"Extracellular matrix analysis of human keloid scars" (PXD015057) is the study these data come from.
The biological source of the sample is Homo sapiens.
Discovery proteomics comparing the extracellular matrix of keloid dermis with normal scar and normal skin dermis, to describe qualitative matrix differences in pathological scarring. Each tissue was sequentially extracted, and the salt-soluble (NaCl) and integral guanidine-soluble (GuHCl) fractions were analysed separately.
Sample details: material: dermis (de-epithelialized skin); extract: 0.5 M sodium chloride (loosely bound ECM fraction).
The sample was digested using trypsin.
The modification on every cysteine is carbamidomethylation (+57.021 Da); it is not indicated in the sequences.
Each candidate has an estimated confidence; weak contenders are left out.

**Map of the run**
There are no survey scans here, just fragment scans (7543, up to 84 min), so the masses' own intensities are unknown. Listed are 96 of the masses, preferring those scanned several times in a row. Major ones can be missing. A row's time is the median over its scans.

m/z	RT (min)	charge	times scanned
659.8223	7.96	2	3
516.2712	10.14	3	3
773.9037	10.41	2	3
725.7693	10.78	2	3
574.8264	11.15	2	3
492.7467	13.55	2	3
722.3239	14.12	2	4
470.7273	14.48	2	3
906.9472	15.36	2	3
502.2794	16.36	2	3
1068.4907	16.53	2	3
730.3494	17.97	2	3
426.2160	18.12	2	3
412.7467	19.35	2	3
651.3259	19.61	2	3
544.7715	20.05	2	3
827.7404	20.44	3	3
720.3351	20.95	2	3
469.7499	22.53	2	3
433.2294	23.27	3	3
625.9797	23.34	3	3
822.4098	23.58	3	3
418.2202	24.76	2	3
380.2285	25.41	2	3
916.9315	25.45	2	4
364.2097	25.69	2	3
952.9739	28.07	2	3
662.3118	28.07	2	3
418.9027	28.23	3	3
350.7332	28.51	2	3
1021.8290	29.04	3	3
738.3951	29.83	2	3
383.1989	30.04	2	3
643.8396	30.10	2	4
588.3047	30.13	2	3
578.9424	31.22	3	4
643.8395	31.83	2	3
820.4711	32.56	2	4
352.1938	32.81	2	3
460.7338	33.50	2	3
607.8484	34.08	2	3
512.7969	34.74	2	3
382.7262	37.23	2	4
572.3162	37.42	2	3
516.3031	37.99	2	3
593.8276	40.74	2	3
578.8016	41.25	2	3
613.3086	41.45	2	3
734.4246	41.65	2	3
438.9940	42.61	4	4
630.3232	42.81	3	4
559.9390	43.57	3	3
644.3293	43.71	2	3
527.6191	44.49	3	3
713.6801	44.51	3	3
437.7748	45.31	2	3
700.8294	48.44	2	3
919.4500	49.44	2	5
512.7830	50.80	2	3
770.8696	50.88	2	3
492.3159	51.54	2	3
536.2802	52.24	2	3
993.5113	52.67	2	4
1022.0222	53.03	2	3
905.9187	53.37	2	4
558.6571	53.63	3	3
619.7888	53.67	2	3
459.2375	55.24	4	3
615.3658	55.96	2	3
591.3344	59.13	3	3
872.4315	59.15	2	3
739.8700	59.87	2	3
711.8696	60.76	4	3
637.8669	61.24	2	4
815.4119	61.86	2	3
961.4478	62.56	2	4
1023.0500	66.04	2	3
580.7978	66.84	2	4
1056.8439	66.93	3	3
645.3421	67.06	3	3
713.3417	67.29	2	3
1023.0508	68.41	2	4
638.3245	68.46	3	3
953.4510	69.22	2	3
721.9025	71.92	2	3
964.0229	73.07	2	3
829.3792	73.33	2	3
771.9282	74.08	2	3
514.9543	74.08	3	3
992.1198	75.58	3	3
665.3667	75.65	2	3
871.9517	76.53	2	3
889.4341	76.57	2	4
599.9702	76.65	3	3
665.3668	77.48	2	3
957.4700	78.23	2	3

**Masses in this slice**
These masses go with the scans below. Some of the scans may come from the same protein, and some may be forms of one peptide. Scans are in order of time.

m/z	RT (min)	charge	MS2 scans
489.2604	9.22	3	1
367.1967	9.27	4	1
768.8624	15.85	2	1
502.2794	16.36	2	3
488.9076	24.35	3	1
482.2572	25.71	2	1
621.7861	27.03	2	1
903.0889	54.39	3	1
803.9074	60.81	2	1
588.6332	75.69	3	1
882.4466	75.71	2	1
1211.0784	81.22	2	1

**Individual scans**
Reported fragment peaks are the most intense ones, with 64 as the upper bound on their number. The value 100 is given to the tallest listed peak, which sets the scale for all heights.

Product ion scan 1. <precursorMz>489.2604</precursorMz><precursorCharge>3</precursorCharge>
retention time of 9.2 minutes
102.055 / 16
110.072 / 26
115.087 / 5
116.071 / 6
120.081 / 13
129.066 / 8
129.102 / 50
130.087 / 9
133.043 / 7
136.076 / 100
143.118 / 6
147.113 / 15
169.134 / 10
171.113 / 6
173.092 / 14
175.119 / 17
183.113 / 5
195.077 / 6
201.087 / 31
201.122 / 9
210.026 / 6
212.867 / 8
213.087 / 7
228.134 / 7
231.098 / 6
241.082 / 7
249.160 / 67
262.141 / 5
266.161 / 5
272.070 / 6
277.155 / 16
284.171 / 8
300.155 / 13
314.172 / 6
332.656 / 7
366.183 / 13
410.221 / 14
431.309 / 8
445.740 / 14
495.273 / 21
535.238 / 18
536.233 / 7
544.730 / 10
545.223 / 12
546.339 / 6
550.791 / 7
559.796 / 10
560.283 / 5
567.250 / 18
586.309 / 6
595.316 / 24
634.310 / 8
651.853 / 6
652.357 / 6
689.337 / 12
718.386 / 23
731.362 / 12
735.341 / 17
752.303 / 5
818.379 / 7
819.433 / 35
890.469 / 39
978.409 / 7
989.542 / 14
Peptide matches:
1. YLAEVATGDDKKR (99%)
Annotated peaks: 102.055 [imm(E)] | 136.076 [imm(Y)] | 143.118 [int VA-28] | 171.113 [int VA] | 173.092 [int AT] | 175.119 [y1] | 201.087 [int AE] | 249.160 [a2] | 277.155 [b2] | 300.155 [int AEV] | 314.172 [int LAE] | 410.221 [y7^2] | 431.309 [y3] | 445.740 [y8^2] | 495.273 [y9^2] | 546.339 [y4] | 550.791 [y10-18^2] | 559.796 [y10^2] | 586.309 [y11-18^2] | 595.316 [y11^2] | 651.853 [y12^2] | 652.357 [y12^2+i] | 718.386 [y6] | 819.433 [y7] | 890.469 [y8] | 989.542 [y9]

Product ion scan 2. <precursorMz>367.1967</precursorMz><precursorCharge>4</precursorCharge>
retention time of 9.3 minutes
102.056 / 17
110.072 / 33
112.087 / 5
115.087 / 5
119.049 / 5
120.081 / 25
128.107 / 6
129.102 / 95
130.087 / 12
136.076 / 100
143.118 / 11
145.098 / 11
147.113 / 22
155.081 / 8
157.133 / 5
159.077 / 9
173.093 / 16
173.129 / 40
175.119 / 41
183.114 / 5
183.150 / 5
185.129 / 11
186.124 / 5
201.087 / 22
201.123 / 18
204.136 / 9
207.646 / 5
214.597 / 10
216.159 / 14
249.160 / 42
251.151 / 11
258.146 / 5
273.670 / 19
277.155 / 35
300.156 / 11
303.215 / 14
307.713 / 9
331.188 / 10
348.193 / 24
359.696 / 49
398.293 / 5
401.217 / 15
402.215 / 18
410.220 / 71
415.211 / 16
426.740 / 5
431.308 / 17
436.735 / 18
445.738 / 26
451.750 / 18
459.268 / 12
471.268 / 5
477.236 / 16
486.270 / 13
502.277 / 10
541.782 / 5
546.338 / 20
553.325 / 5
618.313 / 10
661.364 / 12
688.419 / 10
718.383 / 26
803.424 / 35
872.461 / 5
Same neutral mass as scan 1, at another charge and at about the same time. The peaks in common include scan 1's b2, y1, y3, y4, y6, y7^2 and y8^2.
Peptide matches:
1. YLAEVATGDDKKR (99%)
Annotated peaks: 102.056 [imm(E)] | 112.087 [imm(R-17)] | 136.076 [imm(Y)] | 145.098 [int AT-28] | 155.081 [int AT-18] | 157.133 [int LA-28] | 159.077 [int TG] | 173.093 [int AT] | 175.119 [y1] | 185.129 [int LA] | 201.087 [int AE] | 207.646 [y3-17^2] | 216.159 [y3^2] | 249.160 [a2] | 273.670 [y4^2] | 277.155 [b2] | 300.156 [int AEV] | 303.215 [y2] | 331.188 [y5^2] | 348.193 [b3] | 359.696 [y6^2] | 401.217 [y7-18^2] | 410.220 [y7^2] | 431.308 [y3] | 436.735 [y8-18^2] | 445.738 [y8^2] | 477.236 [b4] | 486.270 [y9-18^2] | 546.338 [y4] | 661.364 [y5] | 718.383 [y6] | 872.461 [y8-18]

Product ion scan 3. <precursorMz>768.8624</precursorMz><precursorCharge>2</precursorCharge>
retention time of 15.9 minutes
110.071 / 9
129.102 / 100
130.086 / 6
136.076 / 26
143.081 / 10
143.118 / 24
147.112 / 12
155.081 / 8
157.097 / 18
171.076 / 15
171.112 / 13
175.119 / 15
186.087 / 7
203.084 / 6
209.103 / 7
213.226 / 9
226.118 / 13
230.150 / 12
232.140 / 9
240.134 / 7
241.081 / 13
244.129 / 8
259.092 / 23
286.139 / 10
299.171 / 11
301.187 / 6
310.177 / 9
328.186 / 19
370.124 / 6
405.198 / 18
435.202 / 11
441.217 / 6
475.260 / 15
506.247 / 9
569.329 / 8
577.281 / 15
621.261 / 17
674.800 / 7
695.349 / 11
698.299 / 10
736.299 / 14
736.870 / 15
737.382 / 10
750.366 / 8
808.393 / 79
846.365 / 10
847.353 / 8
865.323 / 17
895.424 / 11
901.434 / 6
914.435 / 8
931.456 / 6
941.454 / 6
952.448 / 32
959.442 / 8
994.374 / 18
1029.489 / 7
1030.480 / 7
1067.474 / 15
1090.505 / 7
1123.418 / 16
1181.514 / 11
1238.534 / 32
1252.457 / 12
Peptide matches: no confident match
Seems to contain ions of: GVEEEEEDGEMRE [z=2] - 157.097 [b2] | 286.139 [b3] | 435.202 [y3] | 994.374 [y8] | 1123.418 [y9] | 1252.457 [y10]

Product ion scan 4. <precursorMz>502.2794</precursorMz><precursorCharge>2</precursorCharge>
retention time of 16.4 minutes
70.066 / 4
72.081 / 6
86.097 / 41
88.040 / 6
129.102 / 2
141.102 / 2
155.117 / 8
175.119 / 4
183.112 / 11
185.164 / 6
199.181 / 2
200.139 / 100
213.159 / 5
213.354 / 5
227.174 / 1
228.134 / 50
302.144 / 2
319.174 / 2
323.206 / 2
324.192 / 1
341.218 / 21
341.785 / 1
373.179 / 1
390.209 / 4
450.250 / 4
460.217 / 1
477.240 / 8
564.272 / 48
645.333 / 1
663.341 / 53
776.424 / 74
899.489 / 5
Peptide matches:
1. NILVSSAGSR (99%)
Annotated peaks: 72.081 [imm(V)] | 86.097 [imm(L/I)] | 175.119 [y1] | 185.164 [int LV-28] | 199.181 [int IL-28] | 200.139 [a2] | 213.159 [int LV] | 227.174 [int IL] | 228.134 [b2] | 302.144 [y3-17] | 319.174 [y3] | 323.206 [b3-18] | 324.192 [b3-17] | 341.218 [b3] | 373.179 [y4-17] | 390.209 [y4] | 460.217 [y5-17] | 477.240 [y5] | 564.272 [y6] | 645.333 [y7-18] | 663.341 [y7] | 776.424 [y8]

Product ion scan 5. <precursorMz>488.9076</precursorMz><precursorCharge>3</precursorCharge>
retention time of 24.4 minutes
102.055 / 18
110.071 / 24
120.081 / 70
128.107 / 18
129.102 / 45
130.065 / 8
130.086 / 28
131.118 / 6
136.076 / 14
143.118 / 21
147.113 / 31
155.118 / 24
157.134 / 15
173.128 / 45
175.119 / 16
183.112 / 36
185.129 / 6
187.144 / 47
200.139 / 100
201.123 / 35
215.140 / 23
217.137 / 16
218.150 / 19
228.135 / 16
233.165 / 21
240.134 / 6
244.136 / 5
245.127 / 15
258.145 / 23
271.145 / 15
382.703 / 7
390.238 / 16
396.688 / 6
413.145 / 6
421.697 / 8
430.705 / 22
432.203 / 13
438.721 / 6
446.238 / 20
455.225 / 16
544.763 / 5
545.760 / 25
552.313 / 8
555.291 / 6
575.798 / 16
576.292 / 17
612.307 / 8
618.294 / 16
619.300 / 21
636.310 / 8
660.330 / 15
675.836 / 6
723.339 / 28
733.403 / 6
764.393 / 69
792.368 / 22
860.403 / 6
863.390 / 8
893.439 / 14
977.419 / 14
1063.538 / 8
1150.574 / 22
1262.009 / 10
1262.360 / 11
Peptide matches:
1. NLLTMGVDIDM[Oxidation]AR (70%)
2. NLLTM[Oxidation]GVDIDMAR (20%)
Annotated peaks under the best match: 175.119 [y1] | 200.139 [a2] | 228.135 [b2] | 555.291 [b5-18] | 612.307 [b6-18] | 619.300 [y11^2] | 675.836 [y12^2]

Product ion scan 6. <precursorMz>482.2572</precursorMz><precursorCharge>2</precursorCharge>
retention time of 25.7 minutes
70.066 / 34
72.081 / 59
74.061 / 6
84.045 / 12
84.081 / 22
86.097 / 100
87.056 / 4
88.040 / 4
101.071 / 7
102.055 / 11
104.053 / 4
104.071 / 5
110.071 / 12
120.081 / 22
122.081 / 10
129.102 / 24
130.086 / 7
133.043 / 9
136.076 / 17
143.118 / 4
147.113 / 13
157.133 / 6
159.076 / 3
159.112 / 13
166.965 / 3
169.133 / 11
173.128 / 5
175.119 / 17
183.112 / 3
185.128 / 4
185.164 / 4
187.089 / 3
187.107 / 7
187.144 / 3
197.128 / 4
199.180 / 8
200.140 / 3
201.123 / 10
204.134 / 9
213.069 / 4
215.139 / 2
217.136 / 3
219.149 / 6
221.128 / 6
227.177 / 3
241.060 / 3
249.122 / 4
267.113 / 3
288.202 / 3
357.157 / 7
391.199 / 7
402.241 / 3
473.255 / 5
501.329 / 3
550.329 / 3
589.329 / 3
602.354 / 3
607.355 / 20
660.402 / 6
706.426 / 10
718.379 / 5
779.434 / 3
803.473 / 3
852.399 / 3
Peptide matches:
1. CPVGYVLR (99%)
Annotated peaks: 70.066 [imm(P)] | 72.081 [imm(V)] | 86.097 [imm(L/I)] | 133.043 [a1] | 136.076 [imm(Y)] | 169.133 [int PV-28] | 175.119 [y1] | 197.128 [int PV] | 288.202 [y2] | 357.157 [b3] | 402.241 [y7^2] | 473.255 [precursor-18^2] | 550.329 [y4] | 607.355 [y5] | 706.426 [y6] | 803.473 [y7]

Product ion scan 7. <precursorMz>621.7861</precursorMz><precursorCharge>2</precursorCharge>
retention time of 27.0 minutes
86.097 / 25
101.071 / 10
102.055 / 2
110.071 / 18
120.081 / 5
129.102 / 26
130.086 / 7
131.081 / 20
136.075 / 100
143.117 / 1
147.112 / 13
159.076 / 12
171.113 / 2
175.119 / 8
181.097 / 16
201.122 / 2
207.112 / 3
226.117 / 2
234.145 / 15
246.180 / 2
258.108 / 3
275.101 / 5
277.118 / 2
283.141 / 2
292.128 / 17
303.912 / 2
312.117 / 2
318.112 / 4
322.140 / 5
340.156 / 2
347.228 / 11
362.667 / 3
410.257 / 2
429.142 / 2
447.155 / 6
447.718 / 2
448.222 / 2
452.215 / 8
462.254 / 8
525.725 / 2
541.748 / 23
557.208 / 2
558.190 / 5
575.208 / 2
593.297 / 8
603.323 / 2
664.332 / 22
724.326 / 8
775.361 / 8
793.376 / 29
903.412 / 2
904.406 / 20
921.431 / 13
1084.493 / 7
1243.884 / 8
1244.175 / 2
Peptide matches:
1. SAYQEAMDISK (99%)
Annotated peaks: 86.097 [imm(L/I)] | 101.071 [imm(Q)] | 102.055 [imm(E)] | 129.102 [y1-18] | 130.086 [y1-17] | 131.081 [a2] | 136.075 [imm(Y)] | 147.112 [y1] | 159.076 [b2] | 201.122 [int IS] | 234.145 [y2] | 258.108 [int QE] | 292.128 [int YQ] | 318.112 [int AMD] | 322.140 [b3] | 347.228 [y3] | 447.155 [int EAMD] | 452.215 [y8-18^2] | 462.254 [y4] | 593.297 [y5] | 664.332 [y6] | 775.361 [y7-18] | 793.376 [y7] | 904.406 [y8-17] | 921.431 [y8] | 1084.493 [y9]

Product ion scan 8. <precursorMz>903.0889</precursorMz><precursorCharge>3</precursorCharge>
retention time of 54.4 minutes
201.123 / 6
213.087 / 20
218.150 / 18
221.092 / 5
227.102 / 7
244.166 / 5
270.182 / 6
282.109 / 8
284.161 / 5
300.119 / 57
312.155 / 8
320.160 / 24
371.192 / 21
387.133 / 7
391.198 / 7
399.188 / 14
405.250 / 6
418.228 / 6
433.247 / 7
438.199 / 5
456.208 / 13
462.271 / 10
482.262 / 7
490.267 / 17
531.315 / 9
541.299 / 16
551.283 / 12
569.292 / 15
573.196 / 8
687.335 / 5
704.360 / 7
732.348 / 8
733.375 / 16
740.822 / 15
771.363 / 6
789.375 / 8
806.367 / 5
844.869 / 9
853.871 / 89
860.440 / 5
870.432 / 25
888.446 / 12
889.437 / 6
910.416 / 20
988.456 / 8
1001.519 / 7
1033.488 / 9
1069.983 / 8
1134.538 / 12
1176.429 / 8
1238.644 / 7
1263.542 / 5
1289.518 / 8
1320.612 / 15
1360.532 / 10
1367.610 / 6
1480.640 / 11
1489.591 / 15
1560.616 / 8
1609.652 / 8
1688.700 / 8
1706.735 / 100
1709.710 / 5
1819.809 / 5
Peptide matches:
1. SPDVGLYGVIPECGETYHSDLAEAK (99%)
Annotated peaks: 201.123 [y2-17] | 213.087 [int PD] | 218.150 [y2] | 221.092 [int YG] | 227.102 [int PE] | 270.182 [int VGL] | 282.109 [b3-18] | 300.119 [b3] | 312.155 [int PDV] | 320.160 [int YGV] | 371.192 [a4] | 387.133 [int PEC] | 391.198 [int GLYG] | 399.188 [b4] | 418.228 [y4] | 433.247 [int VGLY] | 438.199 [b5-18] | 456.208 [b5] | 482.262 [int PDVGL] | 531.315 [y5] | 541.299 [a6] | 551.283 [b6-18] | 569.292 [b6] | 573.196 [int PECGE] | 704.360 [a7] | 732.348 [b7] | 733.375 [y7] | 740.822 [y13^2] | 771.363 [b8-18] | 789.375 [b8] | 844.869 [y15-18^2] | 853.871 [y15^2] | 870.432 [y8] | 888.446 [b9] | 910.416 [y16^2] | 988.456 [y18^2] | 1001.519 [b10] | 1033.488 [y9] | 1069.983 [y19^2] | 1134.538 [y10] | 1320.612 [y12] | 1480.640 [y13] | 1688.700 [y15-18] | 1706.735 [y15] | 1819.809 [y16]

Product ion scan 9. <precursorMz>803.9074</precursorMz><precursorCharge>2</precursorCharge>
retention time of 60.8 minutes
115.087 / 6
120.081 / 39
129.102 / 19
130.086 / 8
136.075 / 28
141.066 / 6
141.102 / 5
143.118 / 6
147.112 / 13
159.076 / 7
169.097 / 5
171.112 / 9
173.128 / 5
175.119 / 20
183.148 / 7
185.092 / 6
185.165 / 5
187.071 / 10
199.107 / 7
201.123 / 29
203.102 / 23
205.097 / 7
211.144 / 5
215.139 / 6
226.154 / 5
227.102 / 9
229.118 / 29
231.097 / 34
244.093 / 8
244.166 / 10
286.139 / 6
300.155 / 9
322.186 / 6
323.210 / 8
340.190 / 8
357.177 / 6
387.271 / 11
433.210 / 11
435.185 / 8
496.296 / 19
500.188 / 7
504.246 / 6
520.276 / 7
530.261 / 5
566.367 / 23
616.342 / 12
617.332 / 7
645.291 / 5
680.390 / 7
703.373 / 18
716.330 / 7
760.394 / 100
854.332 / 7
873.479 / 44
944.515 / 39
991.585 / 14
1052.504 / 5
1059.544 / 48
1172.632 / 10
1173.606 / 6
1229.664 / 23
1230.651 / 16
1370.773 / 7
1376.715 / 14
Peptide matches:
1. TEFGLDALGSGGDVIR (99%)
Annotated peaks: 120.081 [imm(F)] | 143.118 [int GL-28] | 159.076 [int DA-28] | 171.112 [int GL] | 175.119 [y1] | 187.071 [int DA] | 201.123 [int LD-28] | 203.102 [a2] | 205.097 [int FG] | 229.118 [int LD] | 231.097 [b2] | 286.139 [int GLD] | 300.155 [int LDA] | 357.177 [int GLDA] | 387.271 [y3] | 433.210 [int FGLD] | 435.185 [b4] | 530.261 [b5-18] | 616.342 [y6] | 645.291 [b6-18] | 703.373 [y7] | 716.330 [b7-18] | 760.394 [y8] | 873.479 [y9] | 944.515 [y10] | 1059.544 [y11] | 1172.632 [y12] | 1376.715 [y14]

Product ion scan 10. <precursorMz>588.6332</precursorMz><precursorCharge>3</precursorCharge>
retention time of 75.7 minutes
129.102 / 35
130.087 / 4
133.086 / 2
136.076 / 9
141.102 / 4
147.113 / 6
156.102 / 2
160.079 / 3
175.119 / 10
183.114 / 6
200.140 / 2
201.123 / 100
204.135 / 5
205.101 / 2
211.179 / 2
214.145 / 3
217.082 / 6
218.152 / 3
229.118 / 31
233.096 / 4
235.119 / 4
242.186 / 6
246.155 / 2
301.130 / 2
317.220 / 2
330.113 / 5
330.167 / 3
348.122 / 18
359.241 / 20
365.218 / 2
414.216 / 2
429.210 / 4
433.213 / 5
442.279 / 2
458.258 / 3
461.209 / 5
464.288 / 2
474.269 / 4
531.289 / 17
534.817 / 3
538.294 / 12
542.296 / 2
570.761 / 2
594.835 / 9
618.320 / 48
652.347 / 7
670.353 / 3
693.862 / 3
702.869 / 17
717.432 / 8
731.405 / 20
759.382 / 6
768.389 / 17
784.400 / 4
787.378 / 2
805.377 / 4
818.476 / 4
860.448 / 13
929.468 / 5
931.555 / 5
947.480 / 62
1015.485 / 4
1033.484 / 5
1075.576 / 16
Peptide matches:
1. DLMTDLKSEISGDLAR (99%)
Annotated peaks: 175.119 [y1] | 201.123 [a2] | 205.101 [int MT-28] | 217.082 [int TD] | 229.118 [b2] | 233.096 [int MT] | 242.186 [int LK] | 246.155 [y2] | 330.113 [int MTD-18] | 330.167 [int TDL] | 348.122 [int MTD] | 359.241 [y3] | 433.213 [a4] | 458.258 [int TDLK] | 461.209 [b4] | 474.269 [y4] | 531.289 [y5] | 538.294 [y10^2] | 594.835 [y11^2] | 618.320 [y6] | 652.347 [y12^2] | 693.862 [y13-18^2] | 702.869 [y13^2] | 731.405 [y7] | 759.382 [y14-18^2] | 768.389 [y14^2] | 860.448 [y8] | 929.468 [y9-18] | 947.480 [y9] | 1015.485 [b9-18] | 1033.484 [b9] | 1075.576 [y10]

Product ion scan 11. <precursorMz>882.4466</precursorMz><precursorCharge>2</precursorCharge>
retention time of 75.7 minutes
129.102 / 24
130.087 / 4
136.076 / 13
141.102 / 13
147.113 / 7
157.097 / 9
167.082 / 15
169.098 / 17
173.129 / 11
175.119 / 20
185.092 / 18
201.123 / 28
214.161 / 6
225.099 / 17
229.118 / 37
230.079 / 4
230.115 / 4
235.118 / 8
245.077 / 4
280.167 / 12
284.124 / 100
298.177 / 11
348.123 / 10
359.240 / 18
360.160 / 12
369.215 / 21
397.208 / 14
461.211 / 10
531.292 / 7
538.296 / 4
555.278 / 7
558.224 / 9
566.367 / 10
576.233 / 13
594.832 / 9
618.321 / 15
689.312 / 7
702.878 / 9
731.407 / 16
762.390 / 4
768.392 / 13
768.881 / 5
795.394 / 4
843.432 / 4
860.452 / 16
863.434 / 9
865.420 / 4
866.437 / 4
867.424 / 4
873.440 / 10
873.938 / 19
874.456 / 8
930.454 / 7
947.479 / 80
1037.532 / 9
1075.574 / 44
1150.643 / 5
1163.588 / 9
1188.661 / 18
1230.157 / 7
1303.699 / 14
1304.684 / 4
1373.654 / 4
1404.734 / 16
The same neutral mass as scan 10, at another charge and at about the same time. Shared peaks include scan 10's y7, y8, y9, y10, y10^2, y11^2, y13^2 and y14^2.
Peptide matches:
1. DLMTDLKSEISGDLAR (99%)
Annotated peaks: 175.119 [y1] | 201.123 [a2] | 229.118 [b2] | 348.123 [int MTD] | 359.240 [y3] | 360.160 [b3] | 461.211 [b4] | 531.292 [y5] | 538.296 [y10^2] | 558.224 [b5-18] | 576.233 [b5] | 594.832 [y11^2] | 618.321 [y6] | 689.312 [b6] | 702.878 [y13^2] | 731.407 [y7] | 768.392 [y14^2] | 795.394 [b15^2] | 843.432 [y8-17] | 860.452 [y8] | 873.440 [precursor-18^2] | 873.938 [precursor-17^2] | 930.454 [y9-17] | 947.479 [y9] | 1075.574 [y10] | 1188.661 [y11] | 1303.699 [y12] | 1404.734 [y13]

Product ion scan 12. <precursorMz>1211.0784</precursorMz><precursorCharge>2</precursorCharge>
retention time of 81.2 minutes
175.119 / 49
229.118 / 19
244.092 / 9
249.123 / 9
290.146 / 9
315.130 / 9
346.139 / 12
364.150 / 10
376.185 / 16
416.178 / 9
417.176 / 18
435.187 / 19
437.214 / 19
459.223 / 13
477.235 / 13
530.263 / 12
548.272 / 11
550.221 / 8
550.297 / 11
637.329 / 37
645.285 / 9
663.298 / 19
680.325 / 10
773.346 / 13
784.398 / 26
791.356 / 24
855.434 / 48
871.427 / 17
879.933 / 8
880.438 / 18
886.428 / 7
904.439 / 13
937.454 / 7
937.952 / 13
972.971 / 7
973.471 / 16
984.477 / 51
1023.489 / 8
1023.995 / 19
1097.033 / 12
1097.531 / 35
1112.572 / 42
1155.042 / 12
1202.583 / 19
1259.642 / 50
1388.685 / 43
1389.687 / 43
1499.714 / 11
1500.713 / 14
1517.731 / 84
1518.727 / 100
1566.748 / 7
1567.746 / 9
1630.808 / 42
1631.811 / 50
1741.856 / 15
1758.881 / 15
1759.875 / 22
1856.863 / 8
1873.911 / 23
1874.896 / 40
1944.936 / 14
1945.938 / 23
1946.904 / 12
Peptide matches:
1. IDFTADQIEEFKEAFSLFDR (99%)
Annotated peaks: 175.119 [y1] | 229.118 [b2] | 244.092 [int DQ] | 249.123 [int FT] | 290.146 [y2] | 315.130 [int ADQ] | 346.139 [int DFT-18] | 364.150 [int DFT] | 376.185 [b3] | 416.178 [int TADQ] | 435.187 [int DFTA] | 437.214 [y3] | 459.223 [b4-18] | 477.235 [b4] | 530.263 [b5-18] | 548.272 [b5] | 550.297 [y4] | 637.329 [y5] | 645.285 [b6-18] | 663.298 [b6] | 773.346 [b7-18] | 784.398 [y6] | 791.356 [b7] | 855.434 [y7] | 871.427 [y14-17^2] | 879.933 [y14^2] | 886.428 [b8-18] | 904.439 [b8] | 937.454 [y15^2] | 937.952 [y15^2+i] | 972.971 [y16^2] | 973.471 [y16^2+i] | 984.477 [y8] | 1023.489 [y17^2] | 1023.995 [y17^2+i] | 1097.033 [y18^2] | 1112.572 [y9] | 1259.642 [y10] | 1388.685 [y11] | 1389.687 [y11+i] | 1499.714 [y12-18] | 1500.713 [y12-17] | 1517.731 [y12] | 1518.727 [y12+i] | 1630.808 [y13] | 1631.811 [y13+i] | 1741.856 [y14-17] | 1758.881 [y14] | 1759.875 [y14+i] | 1856.863 [y15-17] | 1873.911 [y15] | 1944.936 [y16] | 1945.938 [y16+i]

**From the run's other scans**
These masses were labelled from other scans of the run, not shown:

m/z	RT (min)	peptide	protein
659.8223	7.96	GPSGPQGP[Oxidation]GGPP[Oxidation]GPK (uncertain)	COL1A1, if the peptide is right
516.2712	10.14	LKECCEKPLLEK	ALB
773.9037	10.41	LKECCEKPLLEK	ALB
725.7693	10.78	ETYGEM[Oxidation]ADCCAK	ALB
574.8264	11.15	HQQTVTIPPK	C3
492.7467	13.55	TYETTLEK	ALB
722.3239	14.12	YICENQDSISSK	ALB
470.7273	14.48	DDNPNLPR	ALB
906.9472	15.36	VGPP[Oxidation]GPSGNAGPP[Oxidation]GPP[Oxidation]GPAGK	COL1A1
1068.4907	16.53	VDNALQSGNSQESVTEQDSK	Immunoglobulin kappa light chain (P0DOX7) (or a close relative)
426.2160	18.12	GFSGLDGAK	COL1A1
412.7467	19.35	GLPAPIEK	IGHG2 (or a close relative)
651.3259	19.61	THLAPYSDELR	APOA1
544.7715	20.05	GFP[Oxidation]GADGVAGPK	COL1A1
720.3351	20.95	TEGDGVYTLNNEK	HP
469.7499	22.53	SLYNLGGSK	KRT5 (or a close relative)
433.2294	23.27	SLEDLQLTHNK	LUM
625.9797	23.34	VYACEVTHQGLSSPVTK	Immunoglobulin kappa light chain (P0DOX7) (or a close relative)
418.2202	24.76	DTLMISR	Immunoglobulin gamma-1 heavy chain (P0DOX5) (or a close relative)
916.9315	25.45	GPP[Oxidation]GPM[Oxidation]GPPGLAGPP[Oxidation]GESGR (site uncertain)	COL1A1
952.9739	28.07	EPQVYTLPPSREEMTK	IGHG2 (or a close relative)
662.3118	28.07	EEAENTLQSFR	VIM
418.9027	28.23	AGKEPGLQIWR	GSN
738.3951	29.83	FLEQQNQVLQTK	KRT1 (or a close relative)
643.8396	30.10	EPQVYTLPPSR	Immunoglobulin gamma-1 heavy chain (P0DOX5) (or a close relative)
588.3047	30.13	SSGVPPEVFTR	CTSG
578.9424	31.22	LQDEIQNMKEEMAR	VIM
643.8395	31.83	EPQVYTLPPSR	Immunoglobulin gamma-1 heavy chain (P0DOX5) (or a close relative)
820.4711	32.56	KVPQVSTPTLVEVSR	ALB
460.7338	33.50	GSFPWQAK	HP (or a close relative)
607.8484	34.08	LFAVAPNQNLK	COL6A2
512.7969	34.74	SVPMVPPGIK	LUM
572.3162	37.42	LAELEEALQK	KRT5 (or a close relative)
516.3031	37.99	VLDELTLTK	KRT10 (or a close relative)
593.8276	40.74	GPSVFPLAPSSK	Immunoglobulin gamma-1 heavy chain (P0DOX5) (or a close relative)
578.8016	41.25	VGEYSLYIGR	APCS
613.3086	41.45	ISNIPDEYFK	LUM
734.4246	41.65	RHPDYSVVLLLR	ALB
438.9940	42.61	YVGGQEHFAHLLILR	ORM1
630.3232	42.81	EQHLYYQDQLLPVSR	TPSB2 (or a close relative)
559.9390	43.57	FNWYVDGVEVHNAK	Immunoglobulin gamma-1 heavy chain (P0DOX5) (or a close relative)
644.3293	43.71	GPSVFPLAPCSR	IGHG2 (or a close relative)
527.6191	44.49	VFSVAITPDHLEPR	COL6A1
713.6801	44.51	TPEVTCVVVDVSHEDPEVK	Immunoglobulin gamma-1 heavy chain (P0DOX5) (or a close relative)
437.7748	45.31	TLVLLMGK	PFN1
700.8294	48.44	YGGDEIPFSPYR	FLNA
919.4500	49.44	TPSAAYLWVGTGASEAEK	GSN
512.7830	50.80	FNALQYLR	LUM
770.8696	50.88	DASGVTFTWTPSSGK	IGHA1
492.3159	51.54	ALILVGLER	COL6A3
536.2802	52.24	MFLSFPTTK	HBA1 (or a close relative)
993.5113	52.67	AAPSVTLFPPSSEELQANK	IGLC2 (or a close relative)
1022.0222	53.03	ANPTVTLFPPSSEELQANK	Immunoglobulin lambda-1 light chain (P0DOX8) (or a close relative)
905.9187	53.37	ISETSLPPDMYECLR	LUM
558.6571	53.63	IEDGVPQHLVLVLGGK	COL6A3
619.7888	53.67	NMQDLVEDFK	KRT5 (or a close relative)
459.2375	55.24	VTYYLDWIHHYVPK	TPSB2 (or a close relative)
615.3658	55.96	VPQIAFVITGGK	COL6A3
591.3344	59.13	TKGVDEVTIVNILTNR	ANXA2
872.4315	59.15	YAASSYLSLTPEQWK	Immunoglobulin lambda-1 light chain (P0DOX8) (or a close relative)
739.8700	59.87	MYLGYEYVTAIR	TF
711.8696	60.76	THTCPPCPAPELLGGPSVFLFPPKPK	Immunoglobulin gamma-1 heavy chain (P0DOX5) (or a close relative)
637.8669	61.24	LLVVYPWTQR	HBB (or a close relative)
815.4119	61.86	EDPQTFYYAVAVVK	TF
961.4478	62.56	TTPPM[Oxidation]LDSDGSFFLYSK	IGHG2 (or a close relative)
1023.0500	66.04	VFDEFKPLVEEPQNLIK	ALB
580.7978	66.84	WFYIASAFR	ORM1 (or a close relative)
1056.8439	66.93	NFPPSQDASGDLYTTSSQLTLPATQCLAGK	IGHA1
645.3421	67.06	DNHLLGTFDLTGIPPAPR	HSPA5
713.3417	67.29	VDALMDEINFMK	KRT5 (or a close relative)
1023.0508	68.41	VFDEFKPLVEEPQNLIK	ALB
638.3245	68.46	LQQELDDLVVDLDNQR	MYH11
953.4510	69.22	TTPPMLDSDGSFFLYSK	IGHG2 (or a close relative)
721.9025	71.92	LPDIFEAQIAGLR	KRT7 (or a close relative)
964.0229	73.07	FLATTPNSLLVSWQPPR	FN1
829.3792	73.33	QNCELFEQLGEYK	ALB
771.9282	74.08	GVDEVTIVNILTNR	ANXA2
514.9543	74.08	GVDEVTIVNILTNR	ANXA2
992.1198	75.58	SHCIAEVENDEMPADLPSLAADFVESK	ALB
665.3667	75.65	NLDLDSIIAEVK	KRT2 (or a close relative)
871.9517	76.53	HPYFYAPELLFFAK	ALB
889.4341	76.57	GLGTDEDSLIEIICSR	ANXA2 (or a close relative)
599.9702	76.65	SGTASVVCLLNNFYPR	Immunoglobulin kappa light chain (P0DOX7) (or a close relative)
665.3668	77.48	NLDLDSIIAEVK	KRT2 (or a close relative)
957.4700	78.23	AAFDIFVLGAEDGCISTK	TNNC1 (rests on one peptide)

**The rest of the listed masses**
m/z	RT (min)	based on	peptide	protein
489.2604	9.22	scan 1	YLAEVATGDDKKR	SFN
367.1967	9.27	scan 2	YLAEVATGDDKKR	SFN
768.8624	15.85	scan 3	unknown	-
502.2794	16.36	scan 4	NILVSSAGSR	COL6A3
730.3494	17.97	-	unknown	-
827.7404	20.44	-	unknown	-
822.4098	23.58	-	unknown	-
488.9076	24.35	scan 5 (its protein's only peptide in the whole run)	NLLTMGVDIDM[Oxidation]AR (site uncertain)	MTERF1 (rests on one peptide)
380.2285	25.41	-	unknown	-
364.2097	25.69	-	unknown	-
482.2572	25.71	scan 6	CPVGYVLR	FBN1
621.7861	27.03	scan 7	SAYQEAMDISK	SFN
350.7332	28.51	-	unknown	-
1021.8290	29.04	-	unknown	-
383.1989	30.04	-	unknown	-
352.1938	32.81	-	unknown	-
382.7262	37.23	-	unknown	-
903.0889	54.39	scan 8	SPDVGLYGVIPECGETYHSDLAEAK	IQGAP1
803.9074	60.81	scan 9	TEFGLDALGSGGDVIR	COL7A1
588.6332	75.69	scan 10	DLMTDLKSEISGDLAR	ANXA6
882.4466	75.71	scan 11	DLMTDLKSEISGDLAR	ANXA6
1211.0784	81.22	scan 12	IDFTADQIEEFKEAFSLFDR	MYL4

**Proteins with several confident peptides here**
- Scans 1, 2 and 7: 2 peptides of 14-3-3 protein sigma (SFN, P31947). These scans cover residues 130-142 and 149-159 of its 248 residues.